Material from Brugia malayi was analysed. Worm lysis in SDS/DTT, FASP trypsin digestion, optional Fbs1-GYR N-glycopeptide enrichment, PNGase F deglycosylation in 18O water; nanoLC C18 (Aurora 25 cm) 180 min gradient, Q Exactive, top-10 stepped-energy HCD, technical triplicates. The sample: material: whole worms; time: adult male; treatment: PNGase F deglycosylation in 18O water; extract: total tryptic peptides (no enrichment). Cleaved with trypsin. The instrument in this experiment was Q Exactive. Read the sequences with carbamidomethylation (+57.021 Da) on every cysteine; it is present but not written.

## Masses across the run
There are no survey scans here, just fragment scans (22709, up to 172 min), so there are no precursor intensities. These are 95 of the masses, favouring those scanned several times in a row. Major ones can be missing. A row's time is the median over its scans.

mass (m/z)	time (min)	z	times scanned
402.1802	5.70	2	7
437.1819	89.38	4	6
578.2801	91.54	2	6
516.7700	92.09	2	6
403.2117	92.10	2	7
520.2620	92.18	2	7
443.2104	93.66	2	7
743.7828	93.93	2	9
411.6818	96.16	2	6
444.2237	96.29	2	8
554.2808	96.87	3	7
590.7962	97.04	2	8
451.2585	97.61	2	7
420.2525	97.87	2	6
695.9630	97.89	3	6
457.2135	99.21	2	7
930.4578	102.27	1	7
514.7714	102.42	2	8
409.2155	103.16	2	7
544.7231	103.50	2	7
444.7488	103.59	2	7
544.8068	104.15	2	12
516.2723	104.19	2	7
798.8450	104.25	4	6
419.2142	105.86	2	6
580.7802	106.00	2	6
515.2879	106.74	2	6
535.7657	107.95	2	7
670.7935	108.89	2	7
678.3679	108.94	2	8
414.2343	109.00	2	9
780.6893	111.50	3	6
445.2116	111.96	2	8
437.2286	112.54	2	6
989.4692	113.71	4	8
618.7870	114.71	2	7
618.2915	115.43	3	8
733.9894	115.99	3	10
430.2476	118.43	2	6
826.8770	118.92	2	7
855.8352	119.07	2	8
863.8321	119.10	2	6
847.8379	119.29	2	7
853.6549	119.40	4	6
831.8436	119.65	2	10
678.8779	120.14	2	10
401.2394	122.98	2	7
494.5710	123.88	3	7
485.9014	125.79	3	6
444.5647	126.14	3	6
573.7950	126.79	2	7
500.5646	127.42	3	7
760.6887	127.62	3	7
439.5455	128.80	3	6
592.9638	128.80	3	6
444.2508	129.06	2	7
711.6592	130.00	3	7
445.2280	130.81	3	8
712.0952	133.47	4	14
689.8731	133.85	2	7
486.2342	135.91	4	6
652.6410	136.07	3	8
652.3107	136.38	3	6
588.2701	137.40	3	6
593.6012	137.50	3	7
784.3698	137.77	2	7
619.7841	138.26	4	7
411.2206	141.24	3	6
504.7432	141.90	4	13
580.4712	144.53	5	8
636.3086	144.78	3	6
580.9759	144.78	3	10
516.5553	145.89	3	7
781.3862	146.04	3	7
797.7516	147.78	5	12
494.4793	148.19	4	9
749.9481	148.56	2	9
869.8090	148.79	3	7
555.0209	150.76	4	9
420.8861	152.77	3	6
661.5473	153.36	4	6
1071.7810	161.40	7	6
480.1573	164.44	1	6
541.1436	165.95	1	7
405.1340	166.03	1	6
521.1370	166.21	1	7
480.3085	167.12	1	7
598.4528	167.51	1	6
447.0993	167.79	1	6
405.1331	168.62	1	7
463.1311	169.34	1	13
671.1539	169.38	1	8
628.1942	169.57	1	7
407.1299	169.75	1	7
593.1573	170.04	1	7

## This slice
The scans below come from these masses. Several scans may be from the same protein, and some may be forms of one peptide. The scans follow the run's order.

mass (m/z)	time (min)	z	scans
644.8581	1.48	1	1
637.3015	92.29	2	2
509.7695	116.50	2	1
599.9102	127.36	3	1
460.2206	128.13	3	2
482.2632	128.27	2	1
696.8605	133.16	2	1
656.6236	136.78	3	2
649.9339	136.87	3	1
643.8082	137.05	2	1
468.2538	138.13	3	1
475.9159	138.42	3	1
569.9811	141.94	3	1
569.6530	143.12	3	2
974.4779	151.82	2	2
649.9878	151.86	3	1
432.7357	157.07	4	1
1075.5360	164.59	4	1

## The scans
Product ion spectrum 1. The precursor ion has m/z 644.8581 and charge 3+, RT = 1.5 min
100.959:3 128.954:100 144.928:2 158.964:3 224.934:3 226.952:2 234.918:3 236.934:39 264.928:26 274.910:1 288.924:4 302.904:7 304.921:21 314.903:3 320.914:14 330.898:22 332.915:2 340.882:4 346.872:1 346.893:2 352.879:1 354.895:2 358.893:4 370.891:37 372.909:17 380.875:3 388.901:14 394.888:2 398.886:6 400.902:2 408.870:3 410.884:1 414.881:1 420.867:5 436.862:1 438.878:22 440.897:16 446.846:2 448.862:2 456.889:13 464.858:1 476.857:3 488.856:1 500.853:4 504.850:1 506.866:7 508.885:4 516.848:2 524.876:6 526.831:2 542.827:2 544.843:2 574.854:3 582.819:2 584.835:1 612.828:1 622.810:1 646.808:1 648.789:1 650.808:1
Assigned peaks: -
Assignment: unassigned

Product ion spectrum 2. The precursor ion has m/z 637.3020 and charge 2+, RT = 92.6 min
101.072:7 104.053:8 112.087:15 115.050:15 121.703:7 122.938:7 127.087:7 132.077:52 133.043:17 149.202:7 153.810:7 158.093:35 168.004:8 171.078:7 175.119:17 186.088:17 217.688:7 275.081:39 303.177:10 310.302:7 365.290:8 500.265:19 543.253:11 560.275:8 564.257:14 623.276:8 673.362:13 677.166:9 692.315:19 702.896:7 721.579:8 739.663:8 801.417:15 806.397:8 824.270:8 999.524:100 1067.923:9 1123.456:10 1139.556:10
Assigned peaks:
999.524 → y(9)
275.081 → b(2)
158.093 → y(1)-NH3
500.265 → y(9)^2
175.119 → y(1)
133.043 → imm(C(cam))
801.417 → y(7)
112.087 → imm(R-NH3)
673.362 → y(6)
543.253 → y(5)-NH3
303.177 → y(3)
560.275 → y(5)
101.072 → imm(Q)
Assignment: NCPTQIQEAGR
Confidence: 0.99

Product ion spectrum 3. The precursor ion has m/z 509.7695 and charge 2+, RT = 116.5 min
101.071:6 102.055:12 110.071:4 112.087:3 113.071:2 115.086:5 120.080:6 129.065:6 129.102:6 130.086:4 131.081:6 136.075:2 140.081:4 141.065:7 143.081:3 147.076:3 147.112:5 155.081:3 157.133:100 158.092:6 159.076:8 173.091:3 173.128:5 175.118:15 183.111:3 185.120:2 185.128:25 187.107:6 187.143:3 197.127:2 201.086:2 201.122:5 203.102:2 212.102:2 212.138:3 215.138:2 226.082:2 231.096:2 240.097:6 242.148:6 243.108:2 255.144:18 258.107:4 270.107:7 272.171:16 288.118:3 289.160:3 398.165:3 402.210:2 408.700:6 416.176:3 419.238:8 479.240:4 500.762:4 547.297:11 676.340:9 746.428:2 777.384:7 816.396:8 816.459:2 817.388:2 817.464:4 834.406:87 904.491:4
Assigned peaks:
157.133 → a(2)
834.406 → y(7)
185.128 → b(2)
255.144 → y(2)-NH3
272.171 → y(2)
175.118 → y(1)
102.055 → imm(E)
547.297 → y(4)
676.340 → y(5)
816.396 → y(7)-H2O
419.238 → y(3)
159.076 → int. GT
141.065 → int. GT-H2O
777.384 → y(6)
270.107 → int. GTE-H2O
408.700 → y(7)-H2O^2
120.080 → imm(F)
158.092 → y(1)-NH3
101.071 → imm(Q)
240.097 → int. EQ-H2O
131.081 → int. GT-CO
242.148 → b(3)
500.762 → parent-H2O^2
258.107 → int. EQ
288.118 → int. GTE
112.087 → imm(R-NH3)
416.176 → int. GTEQ
402.210 → y(3)-NH3
231.096 → int. TE
203.102 → int. TE-CO
Assignment: AIGTEQFPR
Confidence: 0.99

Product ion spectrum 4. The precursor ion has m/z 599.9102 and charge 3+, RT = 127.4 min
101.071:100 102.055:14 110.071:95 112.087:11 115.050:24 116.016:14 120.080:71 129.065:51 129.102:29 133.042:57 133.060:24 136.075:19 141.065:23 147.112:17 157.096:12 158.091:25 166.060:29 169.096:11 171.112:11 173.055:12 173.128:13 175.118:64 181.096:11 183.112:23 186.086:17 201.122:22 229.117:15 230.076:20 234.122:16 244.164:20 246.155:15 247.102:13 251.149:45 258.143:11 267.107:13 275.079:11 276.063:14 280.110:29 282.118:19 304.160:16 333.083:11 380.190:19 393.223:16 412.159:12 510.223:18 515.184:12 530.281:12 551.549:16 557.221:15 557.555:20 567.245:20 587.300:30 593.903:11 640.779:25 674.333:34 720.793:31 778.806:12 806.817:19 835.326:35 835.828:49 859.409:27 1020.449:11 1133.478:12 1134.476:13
Assigned peaks:
101.071 → a(2)
110.071 → imm(H)
120.080 → imm(F)
175.118 → y(1)
133.042 → imm(C(cam))
129.065 → b(2)
835.828 → y(15)^2 M+1
835.326 → y(15)^2
674.333 → y(6)
720.793 → y(12)^2
587.300 → y(5)
859.409 → y(8)
640.779 → y(11)^2
158.091 → a(3)
115.050 → int. GG
230.076 → int. GGD
557.555 → y(15)^3 M+1
567.245 → y(10)^2
282.118 → int. SGH
806.817 → y(14)^2
510.223 → y(9)^2
186.086 → b(3)
393.223 → y(3)
557.221 → y(15)^3
246.155 → y(2)
276.063 → int. DC
1134.476 → y(10) M+1
1133.478 → y(10)
530.281 → y(4)
173.055 → int. GD
333.083 → int. GDC
275.079 → int. NC
593.903 → parent-H2O^3
112.087 → imm(R-NH3)
Assignment: GAGGDCFNCGQSGHFAR
Confidence: 0.99

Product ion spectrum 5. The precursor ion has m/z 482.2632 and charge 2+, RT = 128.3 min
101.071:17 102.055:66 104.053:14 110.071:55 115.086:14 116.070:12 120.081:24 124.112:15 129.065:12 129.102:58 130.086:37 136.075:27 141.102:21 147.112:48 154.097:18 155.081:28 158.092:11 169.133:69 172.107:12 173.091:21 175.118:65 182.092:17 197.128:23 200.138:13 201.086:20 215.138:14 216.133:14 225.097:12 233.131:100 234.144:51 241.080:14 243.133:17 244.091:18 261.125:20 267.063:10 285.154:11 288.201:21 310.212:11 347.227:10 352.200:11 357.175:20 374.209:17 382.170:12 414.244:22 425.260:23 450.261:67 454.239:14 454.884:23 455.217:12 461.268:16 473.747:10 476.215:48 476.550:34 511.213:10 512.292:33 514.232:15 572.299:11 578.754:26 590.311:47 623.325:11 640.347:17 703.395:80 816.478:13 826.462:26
Assigned peaks:
233.131 → a(2)
703.395 → y(6)
450.261 → parent-CH4SO^2
102.055 → imm(E)
129.102 → y(1)-H2O
234.144 → y(2)
147.112 → y(1)
590.311 → y(5)
130.086 → y(1)-NH3
197.128 → b(2)-CH4SO
357.175 → int. IEN
261.125 → b(2)
374.209 → b(3)
461.268 → y(4)
104.053 → imm(M)
216.133 → y(2)-H2O
816.478 → y(7)
352.200 → y(6)^2
310.212 → b(3)-CH4SO
572.299 → y(5)-H2O
473.747 → parent-NH3^2
347.227 → y(3)
Assignment: M(ox)LIENLSK
Confidence: 0.99

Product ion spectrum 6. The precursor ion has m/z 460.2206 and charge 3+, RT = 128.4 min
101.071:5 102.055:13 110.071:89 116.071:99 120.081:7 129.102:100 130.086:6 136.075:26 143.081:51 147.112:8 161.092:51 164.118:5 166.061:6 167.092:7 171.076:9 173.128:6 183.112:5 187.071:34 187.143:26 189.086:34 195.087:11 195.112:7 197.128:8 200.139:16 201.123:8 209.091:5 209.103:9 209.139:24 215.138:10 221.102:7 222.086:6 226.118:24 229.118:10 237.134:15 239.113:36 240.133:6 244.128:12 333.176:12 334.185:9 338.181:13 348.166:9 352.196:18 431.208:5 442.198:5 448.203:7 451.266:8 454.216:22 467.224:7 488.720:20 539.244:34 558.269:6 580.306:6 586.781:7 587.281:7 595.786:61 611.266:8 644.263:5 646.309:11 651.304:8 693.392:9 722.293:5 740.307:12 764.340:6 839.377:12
Assigned peaks:
110.071 → imm(H)
595.786 → y(10)^2
161.092 → a(2)
239.113 → int. TH
539.244 → y(9)^2
187.071 → y(2)-H2O
189.086 → b(2)
187.143 → int. TL-CO
136.075 → imm(Y)
209.139 → int. HV-CO
454.216 → parent-H2O^3
488.720 → y(8)^2
352.196 → int. LTH
237.134 → int. HV
102.055 → imm(E)
338.181 → int. THV
333.176 → y(3)
839.377 → y(7)
740.307 → y(6)
244.128 → int. DK
646.309 → y(11)^2
215.138 → int. TL
229.118 → int. VE
334.185 → int. LTH-H2O
171.076 → b(2)-H2O
611.266 → y(5)
197.128 → int. TL-H2O
451.266 → int. LTHV
201.123 → int. VE-CO
167.092 → y(3)^2
587.281 → y(10)-H2O^2 M+1
221.102 → int. TH-H2O
467.224 → int. THVE
448.203 → y(4)
586.781 → y(10)-H2O^2
431.208 → y(11)^3
722.293 → y(6)-H2O
Assignment: STLTHVEYDKEG
Confidence: 0.99

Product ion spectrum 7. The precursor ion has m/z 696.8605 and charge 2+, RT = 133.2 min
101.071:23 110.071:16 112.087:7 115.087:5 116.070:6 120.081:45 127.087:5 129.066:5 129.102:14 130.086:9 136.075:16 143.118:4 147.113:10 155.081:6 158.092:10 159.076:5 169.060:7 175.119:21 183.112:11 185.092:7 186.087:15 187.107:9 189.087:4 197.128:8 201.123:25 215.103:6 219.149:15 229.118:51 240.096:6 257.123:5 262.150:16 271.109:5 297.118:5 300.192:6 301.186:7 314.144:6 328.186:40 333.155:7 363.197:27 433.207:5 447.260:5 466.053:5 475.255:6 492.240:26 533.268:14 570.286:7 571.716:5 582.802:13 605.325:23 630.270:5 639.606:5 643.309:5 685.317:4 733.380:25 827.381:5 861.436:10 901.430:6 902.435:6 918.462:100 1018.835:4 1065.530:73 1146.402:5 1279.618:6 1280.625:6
Assigned peaks:
918.462 → y(8)
1065.530 → y(9)
229.118 → b(2)
120.081 → imm(F)
328.186 → b(3)
363.197 → y(3)
492.240 → y(4)
733.380 → y(6)
201.123 → a(2)
101.071 → imm(Q)
605.325 → y(5)
175.119 → y(1)
262.150 → y(2)
186.087 → int. GQ
533.268 → y(9)^2
582.802 → y(10)^2
861.436 → y(7)
158.092 → y(1)-NH3
187.107 → int. DV-CO
112.087 → imm(R-NH3)
333.155 → int. FGQ
300.192 → a(3)
902.435 → y(8)-NH3 M+1
1280.625 → y(11) M+1
475.255 → b(4)
314.144 → int. GQQ
215.103 → int. DV
901.430 → y(8)-NH3
1279.618 → y(11)
643.309 → b(6)-NH3
447.260 → a(4)
257.123 → int. QQ
189.087 → int. TS
Assignment: LDVFGQQLETSR
Confidence: 0.99

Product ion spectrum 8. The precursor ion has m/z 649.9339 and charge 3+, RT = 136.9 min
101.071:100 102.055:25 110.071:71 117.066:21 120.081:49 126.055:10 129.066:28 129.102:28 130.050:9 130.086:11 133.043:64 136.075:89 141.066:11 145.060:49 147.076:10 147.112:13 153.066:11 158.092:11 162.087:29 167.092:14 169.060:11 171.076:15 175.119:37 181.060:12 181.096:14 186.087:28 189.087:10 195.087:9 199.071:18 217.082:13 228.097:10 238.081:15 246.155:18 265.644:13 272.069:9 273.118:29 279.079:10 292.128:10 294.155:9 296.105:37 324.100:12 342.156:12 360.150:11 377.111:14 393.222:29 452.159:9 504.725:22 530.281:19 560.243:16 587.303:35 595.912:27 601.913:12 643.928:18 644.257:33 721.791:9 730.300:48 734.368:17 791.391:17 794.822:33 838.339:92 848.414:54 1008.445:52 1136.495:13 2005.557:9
Assigned peaks:
101.071 → imm(Q)
838.339 → y(14)^2
136.075 → imm(Y)
110.071 → imm(H)
133.043 → imm(C(cam))
848.414 → y(8)
1008.445 → y(9)
120.081 → imm(F)
145.060 → b(2)
730.300 → y(12)^2
175.119 → y(1)
296.105 → int. CY-CO
587.303 → y(5)
644.257 → parent-NH3^3
794.822 → y(13)^2
273.118 → b(3)
393.222 → y(3)
186.087 → int. GQ
102.055 → imm(E)
504.725 → y(9)^2
117.066 → a(2)
530.281 → y(4)
246.155 → y(2)
643.928 → parent-H2O^3
199.071 → int. SE-H2O
791.391 → y(7)
734.368 → y(6)
560.243 → y(10)-NH3^2
167.092 → int. GH-CO
377.111 → int. SEC
1136.495 → y(10)
265.644 → y(4)^2
217.082 → int. SE
342.156 → int. FGH
324.100 → int. CY
601.913 → y(15)^3
360.150 → b(4)
158.092 → y(1)-NH3
189.087 → int. SE-CO
292.128 → int. YQ
294.155 → y(5)^2
721.791 → y(12)-NH3^2
452.159 → int. CYQ
195.087 → int. GH
Assignment: SGQSECYQCGGFGHFAR
Confidence: 0.99

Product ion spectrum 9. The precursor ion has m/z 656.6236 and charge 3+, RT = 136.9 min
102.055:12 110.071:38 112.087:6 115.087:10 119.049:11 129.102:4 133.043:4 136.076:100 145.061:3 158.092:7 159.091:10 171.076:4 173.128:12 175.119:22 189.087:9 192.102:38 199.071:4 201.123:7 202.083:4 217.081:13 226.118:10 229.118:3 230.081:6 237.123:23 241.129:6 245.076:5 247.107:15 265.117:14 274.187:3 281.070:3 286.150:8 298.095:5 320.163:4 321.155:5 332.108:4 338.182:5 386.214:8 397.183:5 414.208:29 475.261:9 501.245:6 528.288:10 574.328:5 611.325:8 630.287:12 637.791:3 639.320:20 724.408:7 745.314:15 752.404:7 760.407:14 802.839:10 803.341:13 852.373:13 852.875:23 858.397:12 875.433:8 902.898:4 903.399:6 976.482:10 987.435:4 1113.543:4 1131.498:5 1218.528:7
Assigned peaks:
136.076 → imm(Y)
110.071 → imm(H)
237.123 → a(2)
852.875 → y(14)^2 M+1
175.119 → y(1)
247.107 → b(2)-H2O
265.117 → b(2)
760.407 → y(6)
803.341 → y(13)^2 M+1
852.373 → y(14)^2
217.081 → int. SE
102.055 → imm(E)
173.128 → int. TV-CO
802.839 → y(13)^2
976.482 → y(8)
159.091 → imm(W)
475.261 → y(4)
189.087 → int. SE-CO
875.433 → y(7)
158.092 → y(1)-NH3
201.123 → int. TV
903.399 → y(15)^2 M+1
112.087 → imm(R-NH3)
298.095 → int. CH
245.076 → int. ED
574.328 → y(5)
1113.543 → y(9)
202.083 → int. SN
902.898 → y(15)^2
199.071 → int. SE-H2O
332.108 → int. SED
133.043 → imm(C(cam))
274.187 → y(2)
Assignment: YTVSEDCHTDWVSNVR
Confidence: 0.99
Further peaks fit a co-eluting peptide: REQPQLSGSELDEYYR, 3+, precursor 657.31. Ions: b(2) 286.150, y(2) 338.182, b(3) 414.208, y(3) 501.245, y(4) 630.287, b(5) 639.320, y(5) 745.314, b(6) 752.404, y(6) 858.397, y(7) 987.435, y(9) 1131.498, y(10) 1218.528

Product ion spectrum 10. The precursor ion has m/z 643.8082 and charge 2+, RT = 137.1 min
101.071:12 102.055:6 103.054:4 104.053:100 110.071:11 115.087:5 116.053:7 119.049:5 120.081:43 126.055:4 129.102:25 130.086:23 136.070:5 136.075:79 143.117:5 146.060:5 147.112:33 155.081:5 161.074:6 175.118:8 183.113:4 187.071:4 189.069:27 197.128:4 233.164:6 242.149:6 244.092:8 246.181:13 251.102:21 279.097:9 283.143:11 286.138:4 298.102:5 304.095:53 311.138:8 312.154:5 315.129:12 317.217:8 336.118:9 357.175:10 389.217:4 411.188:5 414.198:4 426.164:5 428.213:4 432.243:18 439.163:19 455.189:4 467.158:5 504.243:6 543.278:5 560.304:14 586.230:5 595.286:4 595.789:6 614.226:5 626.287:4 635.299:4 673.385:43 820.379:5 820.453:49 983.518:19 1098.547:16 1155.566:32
Assigned peaks:
104.053 → imm(M)
136.075 → imm(Y)
304.095 → b(3)
820.453 → y(7)
120.081 → imm(F)
673.385 → y(6)
147.112 → y(1)
1155.566 → y(10)
189.069 → b(2)
129.102 → y(1)-H2O
130.086 → y(1)-NH3
251.102 → int. DY-CO
439.163 → a(4)
983.518 → y(8)
432.243 → y(4)
1098.547 → y(9)
560.304 → y(5)
246.181 → y(2)
101.071 → imm(Q)
315.129 → int. QDA
283.143 → int. YF-CO
357.175 → int. LQD
336.118 → int. GDY
279.097 → int. DY
317.217 → y(3)
244.092 → int. QD
311.138 → int. YF
504.243 → int. FLQD
242.149 → int. LQ
161.074 → a(2)
586.230 → a(5)
426.164 → int. DYF
467.158 → b(4)
614.226 → b(5)
543.278 → y(5)-NH3
187.071 → int. DA
286.138 → int. DAV
389.217 → int. FLQ
428.213 → int. LQDA
635.299 → parent-NH3^2
414.198 → int. QDAV
Assignment: MGDYFLQDAVK
Confidence: 0.99

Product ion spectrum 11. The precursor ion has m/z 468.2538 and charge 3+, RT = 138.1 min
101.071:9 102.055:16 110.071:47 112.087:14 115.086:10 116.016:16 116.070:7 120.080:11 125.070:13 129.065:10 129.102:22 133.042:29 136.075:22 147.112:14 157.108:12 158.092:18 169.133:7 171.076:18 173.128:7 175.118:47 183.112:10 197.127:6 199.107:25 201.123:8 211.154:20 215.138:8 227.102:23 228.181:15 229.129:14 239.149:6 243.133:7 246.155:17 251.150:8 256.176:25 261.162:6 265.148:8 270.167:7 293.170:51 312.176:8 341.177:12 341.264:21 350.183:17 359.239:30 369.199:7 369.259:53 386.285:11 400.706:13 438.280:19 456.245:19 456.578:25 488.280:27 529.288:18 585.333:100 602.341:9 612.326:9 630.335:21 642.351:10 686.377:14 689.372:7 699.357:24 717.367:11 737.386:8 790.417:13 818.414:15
Assigned peaks:
585.333 → y(5)
369.259 → b(3)
293.170 → y(5)^2
175.118 → y(1)
359.239 → y(3)
133.042 → imm(C(cam))
488.280 → y(4)
256.176 → b(2)
199.107 → int. TP
699.357 → b(6)-H2O
227.102 → int. PE
341.264 → a(3)
630.335 → b(5)
529.288 → b(4)
158.092 → y(1)-NH3
246.155 → y(2)
350.183 → b(6)-H2O^2
102.055 → imm(E)
818.414 → b(7)
228.181 → a(2)
112.087 → imm(R-NH3)
686.377 → y(6)
229.129 → y(2)-NH3
400.706 → b(7)-H2O^2
790.417 → a(7)
157.108 → y(1)-H2O
120.080 → b(2)-NH3^2
717.367 → b(6)
602.341 → a(5)
612.326 → b(5)-H2O
265.148 → b(4)^2
215.138 → int. EL-CO
243.133 → int. EL
689.372 → a(6)
239.149 → b(2)-NH3
Assignment: RVLCTSTPELAR
Confidence: 0.99

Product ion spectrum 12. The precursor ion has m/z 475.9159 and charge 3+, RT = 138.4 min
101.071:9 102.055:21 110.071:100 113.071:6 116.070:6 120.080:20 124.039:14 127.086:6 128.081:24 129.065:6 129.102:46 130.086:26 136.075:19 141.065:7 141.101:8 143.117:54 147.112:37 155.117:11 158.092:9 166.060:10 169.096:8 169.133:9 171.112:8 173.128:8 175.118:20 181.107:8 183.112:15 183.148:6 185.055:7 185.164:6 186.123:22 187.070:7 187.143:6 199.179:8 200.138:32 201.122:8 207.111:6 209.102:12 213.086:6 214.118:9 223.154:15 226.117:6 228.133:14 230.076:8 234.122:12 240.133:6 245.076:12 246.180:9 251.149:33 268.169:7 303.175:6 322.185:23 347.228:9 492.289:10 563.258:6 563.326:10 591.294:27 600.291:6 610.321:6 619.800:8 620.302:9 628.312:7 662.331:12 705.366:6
Assigned peaks:
110.071 → imm(H)
143.117 → a(2)
129.102 → y(1)-H2O
147.112 → y(1)
591.294 → y(5)
130.086 → y(1)-NH3
322.185 → int. LHA
102.055 → imm(E)
662.331 → y(6)
492.289 → b(5)
563.326 → b(6)
620.302 → y(12)-NH3^2 M+1
246.180 → y(2)
347.228 → y(3)
171.112 → b(2)
619.800 → y(12)-NH3^2
628.312 → y(12)^2
563.258 → y(11)-NH3^2
Assignment: GILHAASNADETVK
Confidence: 0.99

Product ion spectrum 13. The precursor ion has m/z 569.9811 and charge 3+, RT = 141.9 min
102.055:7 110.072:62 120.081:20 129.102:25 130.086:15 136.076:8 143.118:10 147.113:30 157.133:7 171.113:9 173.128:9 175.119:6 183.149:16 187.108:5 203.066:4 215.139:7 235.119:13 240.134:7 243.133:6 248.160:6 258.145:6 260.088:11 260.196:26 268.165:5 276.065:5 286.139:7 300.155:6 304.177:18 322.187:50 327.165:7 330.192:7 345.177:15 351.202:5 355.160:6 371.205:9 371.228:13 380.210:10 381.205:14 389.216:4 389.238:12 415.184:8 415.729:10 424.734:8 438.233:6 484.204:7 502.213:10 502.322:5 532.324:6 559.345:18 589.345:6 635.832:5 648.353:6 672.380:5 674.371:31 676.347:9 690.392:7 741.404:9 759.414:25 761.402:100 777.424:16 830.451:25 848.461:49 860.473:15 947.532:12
Assigned peaks:
761.402 → y(7)
110.072 → imm(H)
322.187 → b(3)
848.461 → b(9)
674.371 → y(6)
147.113 → y(1)
260.196 → y(2)
129.102 → y(1)-H2O
830.451 → b(9)-H2O
759.414 → b(8)-H2O
304.177 → b(3)-H2O
559.345 → y(5)
777.424 → b(8)
130.086 → y(1)-NH3
860.473 → y(8)
345.177 → int. SAVS
381.205 → y(7)^2
235.119 → int. HP
371.228 → y(3)-H2O
947.532 → b(10)
389.238 → y(3)
260.088 → int. SN(deam)G
143.118 → int. IG-CO
415.729 → b(9)-H2O^2
380.210 → b(8)-H2O^2
171.113 → int. IG
424.734 → b(9)^2
415.184 → int. N(deam)GIE
157.133 → a(2)
286.139 → int. N(deam)GI
102.055 → imm(E)
215.139 → int. IE-CO
240.134 → int. SAV-H2O
690.392 → b(7)
532.324 → b(5)
258.145 → int. SAV
300.155 → int. GIE
243.133 → int. IE
589.345 → b(6)
672.380 → b(7)-H2O
502.322 → y(4)
268.165 → int. PIG
187.108 → int. VS
389.216 → b(8)^2
203.066 → int. SN(deam)
Assignment: AIHPIGTSAVSN(deam)GIEIK
Confidence: 0.99

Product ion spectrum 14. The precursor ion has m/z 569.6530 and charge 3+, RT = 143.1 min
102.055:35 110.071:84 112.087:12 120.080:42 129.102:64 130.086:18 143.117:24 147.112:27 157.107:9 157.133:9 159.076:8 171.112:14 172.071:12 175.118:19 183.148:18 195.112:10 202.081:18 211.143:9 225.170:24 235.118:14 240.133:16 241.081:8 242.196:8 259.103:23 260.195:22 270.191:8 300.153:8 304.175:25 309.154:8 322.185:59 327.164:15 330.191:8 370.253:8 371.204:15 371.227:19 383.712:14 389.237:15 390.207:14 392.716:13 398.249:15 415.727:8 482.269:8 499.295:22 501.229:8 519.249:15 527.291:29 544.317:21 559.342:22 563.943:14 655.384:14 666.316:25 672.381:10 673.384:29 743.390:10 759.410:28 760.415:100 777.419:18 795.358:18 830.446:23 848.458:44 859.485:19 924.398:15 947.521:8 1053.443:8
Relative to scan 13, the neutral mass is about 0.98 Da lighter. The peaks in common include scan 13's b(3), b(8), b(9), b(10), y(1), y(2), y(3) and y(5). Shifted by that mass: that scan's y(6) to 673.384, y(7) to 760.415, y(8) to 859.485.
Assigned peaks:
760.415 → y(7)
110.071 → imm(H)
129.102 → y(1)-H2O
322.185 → b(3)
848.458 → b(9)
102.055 → imm(E)
673.384 → y(6)
759.410 → b(8)-H2O
147.112 → y(1)
304.175 → b(3)-H2O
143.117 → int. IG-CO
259.103 → int. SNG
830.446 → b(9)-H2O
559.342 → y(5)
260.195 → y(2)
859.485 → y(8)
371.227 → y(3)-H2O
202.081 → int. SN
183.148 → int. PI-CO
777.419 → b(8)
130.086 → y(1)-NH3
389.237 → y(3)
235.118 → int. HP
171.112 → int. IG
172.071 → int. NG
743.390 → y(7)-NH3
672.381 → b(7)-H2O
157.133 → a(2)
211.143 → int. PI
300.153 → int. GIE
415.727 → b(9)-H2O^2
947.521 → b(10)
159.076 → int. GT
Assignment: AIHPIGTSAVSNGIEIK
Confidence: 0.99
Further peaks fit a co-eluting peptide: RIQEKEEEFENTR, 3+, precursor 569.95. Ions: y(1) 175.118, b(2) 270.191, y(3) 390.207, b(3) 398.249, y(4) 519.249, b(4) 527.291, b(5) 655.384, y(5) 666.316, y(6) 795.358, y(7) 924.398, y(8) 1053.443

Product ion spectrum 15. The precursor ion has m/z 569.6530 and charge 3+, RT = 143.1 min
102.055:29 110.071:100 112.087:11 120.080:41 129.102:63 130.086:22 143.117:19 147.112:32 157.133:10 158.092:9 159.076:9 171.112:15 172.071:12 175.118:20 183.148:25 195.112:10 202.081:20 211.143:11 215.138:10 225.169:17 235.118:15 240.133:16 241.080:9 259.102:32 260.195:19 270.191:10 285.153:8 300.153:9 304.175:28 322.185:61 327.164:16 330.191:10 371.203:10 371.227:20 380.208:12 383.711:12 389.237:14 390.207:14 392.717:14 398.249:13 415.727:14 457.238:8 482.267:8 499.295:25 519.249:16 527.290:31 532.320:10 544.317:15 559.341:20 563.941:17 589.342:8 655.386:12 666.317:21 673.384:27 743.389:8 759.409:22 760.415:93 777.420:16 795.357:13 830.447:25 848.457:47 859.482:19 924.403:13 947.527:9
The same precursor as scan 14 and at about the same time. The peaks in common include scan 14's b(10), y(1), y(2), y(3), y(5), y(6), y(7) and y(8).
Assigned peaks:
110.071 → imm(H)
760.415 → y(7)
129.102 → y(1)-H2O
322.185 → b(3)
848.457 → b(9)
259.102 → int. SNG
147.112 → y(1)
102.055 → imm(E)
304.175 → b(3)-H2O
673.384 → y(6)
183.148 → int. PI-CO
830.447 → b(9)-H2O
130.086 → y(1)-NH3
759.409 → b(8)-H2O
559.341 → y(5)
371.227 → y(3)-H2O
202.081 → int. SN
143.117 → int. IG-CO
859.482 → y(8)
260.195 → y(2)
777.420 → b(8)
171.112 → int. IG
235.118 → int. HP
389.237 → y(3)
415.727 → b(9)-H2O^2
172.071 → int. NG
380.208 → b(8)-H2O^2
211.143 → int. PI
532.320 → b(5)
157.133 → a(2)
300.153 → int. GIE
947.527 → b(10)
159.076 → int. GT
285.153 → int. NGI
589.342 → b(6)
743.389 → y(7)-NH3
Assignment: AIHPIGTSAVSNGIEIK
Confidence: 0.99
Further peaks fit a co-eluting peptide: RIQEKEEEFENTR, 3+, precursor 569.95. Ions: y(1) 175.118, b(2) 270.191, y(3) 390.207, b(3) 398.249, y(4) 519.249, b(4) 527.290, b(5) 655.386, y(5) 666.317, y(6) 795.357, y(7) 924.403

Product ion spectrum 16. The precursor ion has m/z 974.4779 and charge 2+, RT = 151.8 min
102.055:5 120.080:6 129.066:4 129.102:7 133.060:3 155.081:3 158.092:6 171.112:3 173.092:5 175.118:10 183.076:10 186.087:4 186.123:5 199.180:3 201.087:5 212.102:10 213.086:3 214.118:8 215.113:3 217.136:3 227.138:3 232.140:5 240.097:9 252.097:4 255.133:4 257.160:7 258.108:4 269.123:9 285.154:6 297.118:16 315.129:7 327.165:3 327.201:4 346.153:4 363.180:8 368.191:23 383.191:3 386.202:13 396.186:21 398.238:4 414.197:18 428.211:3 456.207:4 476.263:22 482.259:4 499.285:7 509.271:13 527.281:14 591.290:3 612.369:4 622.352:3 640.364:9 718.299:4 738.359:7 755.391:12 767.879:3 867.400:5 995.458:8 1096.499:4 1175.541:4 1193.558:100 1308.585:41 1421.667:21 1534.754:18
Assigned peaks:
1193.558 → y(11)
1308.585 → y(12)
476.263 → y(4)
1421.667 → y(13)
396.186 → b(5)-H2O
414.197 → b(5)
1534.754 → y(14)
297.118 → b(4)-H2O
527.281 → b(6)
509.271 → b(6)-H2O
386.202 → a(5)
755.391 → b(8)
175.118 → y(1)
183.076 → b(2)-H2O
640.364 → b(7)
240.097 → b(3)-H2O
214.118 → int. GGV
363.180 → y(3)
995.458 → y(9)
315.129 → b(4)
499.285 → a(6)
738.359 → y(6)
120.080 → imm(F)
285.154 → int. AGGV
158.092 → y(1)-NH3
867.400 → y(7)
201.087 → b(2)
173.092 → a(2)
102.055 → a(1)
232.140 → y(2)
1096.499 → y(10)
456.207 → int. PTGAE
346.153 → y(3)-NH3
612.369 → a(7)
1175.541 → y(11)-H2O
327.201 → int. GGVL
258.108 → b(3)
129.066 → int. AG
186.087 → int. AGG
591.290 → y(5)
767.879 → y(14)^2
622.352 → b(7)-H2O
215.113 → y(2)-NH3
213.086 → int. DP
327.165 → int. PTGA
Assignment: EAGGVLLDPTGAEFDIMGR
Confidence: 0.99

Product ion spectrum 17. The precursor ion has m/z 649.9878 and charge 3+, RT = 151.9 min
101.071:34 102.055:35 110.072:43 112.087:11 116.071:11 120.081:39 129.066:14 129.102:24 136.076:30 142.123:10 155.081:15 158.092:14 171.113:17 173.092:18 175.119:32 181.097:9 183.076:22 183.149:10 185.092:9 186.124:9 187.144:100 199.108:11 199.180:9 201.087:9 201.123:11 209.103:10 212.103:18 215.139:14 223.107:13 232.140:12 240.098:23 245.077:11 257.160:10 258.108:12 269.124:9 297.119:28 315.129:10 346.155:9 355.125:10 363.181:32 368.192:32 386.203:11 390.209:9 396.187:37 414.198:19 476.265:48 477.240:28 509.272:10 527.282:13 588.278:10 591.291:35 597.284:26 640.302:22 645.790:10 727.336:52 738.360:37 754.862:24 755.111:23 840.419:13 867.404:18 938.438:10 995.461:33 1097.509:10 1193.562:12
The same neutral mass as scan 16, at another charge and at about the same time. The peaks in common include that scan's y(2), y(3), y(4), y(5), y(6), y(7), y(9) and y(11).
Assigned peaks:
476.265 → y(4)
120.081 → imm(F)
738.360 → y(6)
396.187 → b(5)-H2O
591.291 → y(5)
102.055 → a(1)
101.071 → int. AG-CO
995.461 → y(9)
175.119 → y(1)
363.181 → y(3)
297.119 → b(4)-H2O
597.284 → y(11)^2
240.098 → b(3)-H2O
183.076 → b(2)-H2O
414.198 → b(5)
867.404 → y(7)
173.092 → a(2)
171.113 → int. PT-CO
129.066 → int. AG
158.092 → y(1)-NH3
527.282 → b(6)
1193.562 → y(11)
258.108 → b(3)
232.140 → y(2)
112.087 → imm(R-NH3)
386.203 → a(5)
199.108 → int. PT
315.129 → b(4)
645.790 → y(12)-H2O^2
588.278 → y(11)-H2O^2
938.438 → y(8)
509.272 → b(6)-H2O
201.087 → b(2)
346.155 → y(3)-NH3
181.097 → int. PT-H2O
Assignment: EAGGVLLDPTGAEFDIMGR
Confidence: 0.99

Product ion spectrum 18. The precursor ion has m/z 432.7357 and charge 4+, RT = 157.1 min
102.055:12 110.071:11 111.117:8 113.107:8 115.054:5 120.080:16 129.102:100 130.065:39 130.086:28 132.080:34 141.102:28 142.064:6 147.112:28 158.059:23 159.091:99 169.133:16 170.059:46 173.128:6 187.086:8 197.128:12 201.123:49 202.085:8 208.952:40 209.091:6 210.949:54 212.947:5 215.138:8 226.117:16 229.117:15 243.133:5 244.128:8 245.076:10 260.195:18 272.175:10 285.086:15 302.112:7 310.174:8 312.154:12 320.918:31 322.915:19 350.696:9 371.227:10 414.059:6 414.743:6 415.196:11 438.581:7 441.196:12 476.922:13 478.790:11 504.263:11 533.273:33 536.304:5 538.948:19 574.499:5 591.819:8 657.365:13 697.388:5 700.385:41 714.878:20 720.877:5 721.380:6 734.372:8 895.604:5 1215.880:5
Assigned peaks:
129.102 → y(1)-H2O
159.091 → imm(W)
700.385 → y(6)
130.086 → y(1)-NH3
147.112 → y(1)
714.878 → y(12)^2
538.948 → y(13)^3
260.195 → y(2)
476.922 → y(12)^3
657.365 → y(11)^2
441.196 → int. PVDE
102.055 → imm(E)
312.154 → int. PVD
504.263 → y(4)
415.196 → b(3)
478.790 → y(8)^2
272.175 → a(2)
371.227 → y(3)-H2O
350.696 → y(6)^2
591.819 → y(10)-H2O^2
438.581 → y(11)^3
414.743 → y(7)^2
536.304 → y(9)^2
Assignment: IWDLEDKKPVDELK
Confidence: 0.99

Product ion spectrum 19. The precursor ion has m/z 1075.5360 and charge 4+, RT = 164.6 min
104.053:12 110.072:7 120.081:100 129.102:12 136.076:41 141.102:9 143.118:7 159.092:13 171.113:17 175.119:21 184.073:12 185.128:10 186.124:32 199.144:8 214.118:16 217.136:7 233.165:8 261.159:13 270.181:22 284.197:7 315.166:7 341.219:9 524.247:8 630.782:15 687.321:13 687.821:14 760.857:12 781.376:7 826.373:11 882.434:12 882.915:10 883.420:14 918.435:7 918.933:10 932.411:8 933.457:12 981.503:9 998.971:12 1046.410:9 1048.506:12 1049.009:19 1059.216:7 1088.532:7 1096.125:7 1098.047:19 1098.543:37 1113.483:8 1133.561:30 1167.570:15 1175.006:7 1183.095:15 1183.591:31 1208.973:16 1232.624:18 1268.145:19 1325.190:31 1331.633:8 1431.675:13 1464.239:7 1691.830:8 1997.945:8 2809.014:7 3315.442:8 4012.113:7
Assigned peaks:
120.081 → imm(F)
136.076 → imm(Y)
1098.543 → y(18)^2 M+1
186.124 → a(2)
1183.591 → y(20)^2 M+1
1133.561 → y(19)^2
270.181 → int. AVV
175.119 → y(1)
1098.047 → y(18)^2
1268.145 → y(22)^2
1049.009 → y(17)^2 M+1
1232.624 → y(21)^2
171.113 → int. AV
214.118 → b(2)
1167.570 → y(9)
1183.095 → y(20)^2
261.159 → int. FL
159.092 → imm(W)
1431.675 → y(11)
1048.506 → y(17)^2
104.053 → imm(M)
933.457 → y(15)^2
998.971 → y(16)^2
882.434 → y(7)
185.128 → int. IA
981.503 → y(8)
341.219 → int. AVVA
932.411 → b(9)-H2O
1113.483 → b(10)
233.165 → int. FL-CO
1691.830 → y(13)
199.144 → int. VV
524.247 → y(4)
143.118 → int. AV-CO
284.197 → int. IAV
781.376 → y(6)
315.166 → b(3)
Assignment: NVTCTTTTAYFLFMIAVVAVVMSSFITYWVTKEAYDR
Confidence: 0.99

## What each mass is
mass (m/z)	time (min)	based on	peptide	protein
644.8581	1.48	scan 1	unknown	-
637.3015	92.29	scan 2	NCPTQIQEAGR	Bm4910 (A0A0K0JGP5)
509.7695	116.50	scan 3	AIGTEQFPR	Bm5654, isoform c (A0A1P6C580)
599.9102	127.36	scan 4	GAGGDCFNCGQSGHFAR	Bm4910 (A0A0K0JGP5)
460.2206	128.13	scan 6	STLTHVEYDKEG	Inositol-1-monophosphatase (A0A1I9G5X7)
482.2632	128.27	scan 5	M(ox)LIENLSK	Inositol-1-monophosphatase (A0A1I9G5X7)
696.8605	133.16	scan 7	LDVFGQQLETSR	Bm5654, isoform c (A0A1P6C580)
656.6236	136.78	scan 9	YTVSEDCHTDWVSNVR	bma-rack-1
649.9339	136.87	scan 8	SGQSECYQCGGFGHFAR	Bm4910 (A0A0K0JGP5)
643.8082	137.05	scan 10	MGDYFLQDAVK	Bm5654, isoform c (A0A1P6C580)
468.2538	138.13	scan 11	RVLCTSTPELAR	Inositol-1-monophosphatase (A0A1I9G5X7)
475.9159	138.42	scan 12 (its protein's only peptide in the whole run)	GILHAASNADETVK	Bma-alx-1 (rests on one peptide)
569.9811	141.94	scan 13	AIHPIGTSAVSN(deam)GIEIK	Bm5654, isoform c (A0A1P6C580)
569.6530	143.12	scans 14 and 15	AIHPIGTSAVSNGIEIK	Bm5654, isoform c (A0A1P6C580)
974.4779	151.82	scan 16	EAGGVLLDPTGAEFDIMGR	Inositol-1-monophosphatase (A0A1I9G5X7)
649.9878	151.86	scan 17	EAGGVLLDPTGAEFDIMGR	Inositol-1-monophosphatase (A0A1I9G5X7)
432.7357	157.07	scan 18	IWDLEDKKPVDELK	bma-rack-1
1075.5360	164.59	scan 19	NVTCTTTTAYFLFMIAVVAVVMSSFITYWVTKEAYDR	Bm5654, isoform c (A0A1P6C580)

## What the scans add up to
- Scans 2, 4 and 8: 3 peptides of Bm4910 (Bm4910, A0A0K0JGP5). These scans cover residues 21-31, 33-49 and 69-85 of its 147 residues.
- Scans 3, 7, 10, 13, 14, 15 and 19: 5 peptides of Bm5654, isoform c (Bm5654, A0A1P6C580). These scans cover residues 31-67, 176-184, 347-363, 539-549 and 1053-1064 of its 1089 residues.
- Scans 5, 6, 11, 16 and 17: 4 peptides of Inositol-1-monophosphatase (Bm3350, A0A1I9G5X7). These scans cover residues 94-101, 275-305 and 309-320 of its 320 residues.
- Scans 9 and 18: 2 peptides of Small ribosomal subunit protein RACK1 (bma-rack-1, A0A0K0IYK9). These scans cover residues 147-162 and 265-278 of its 325 residues.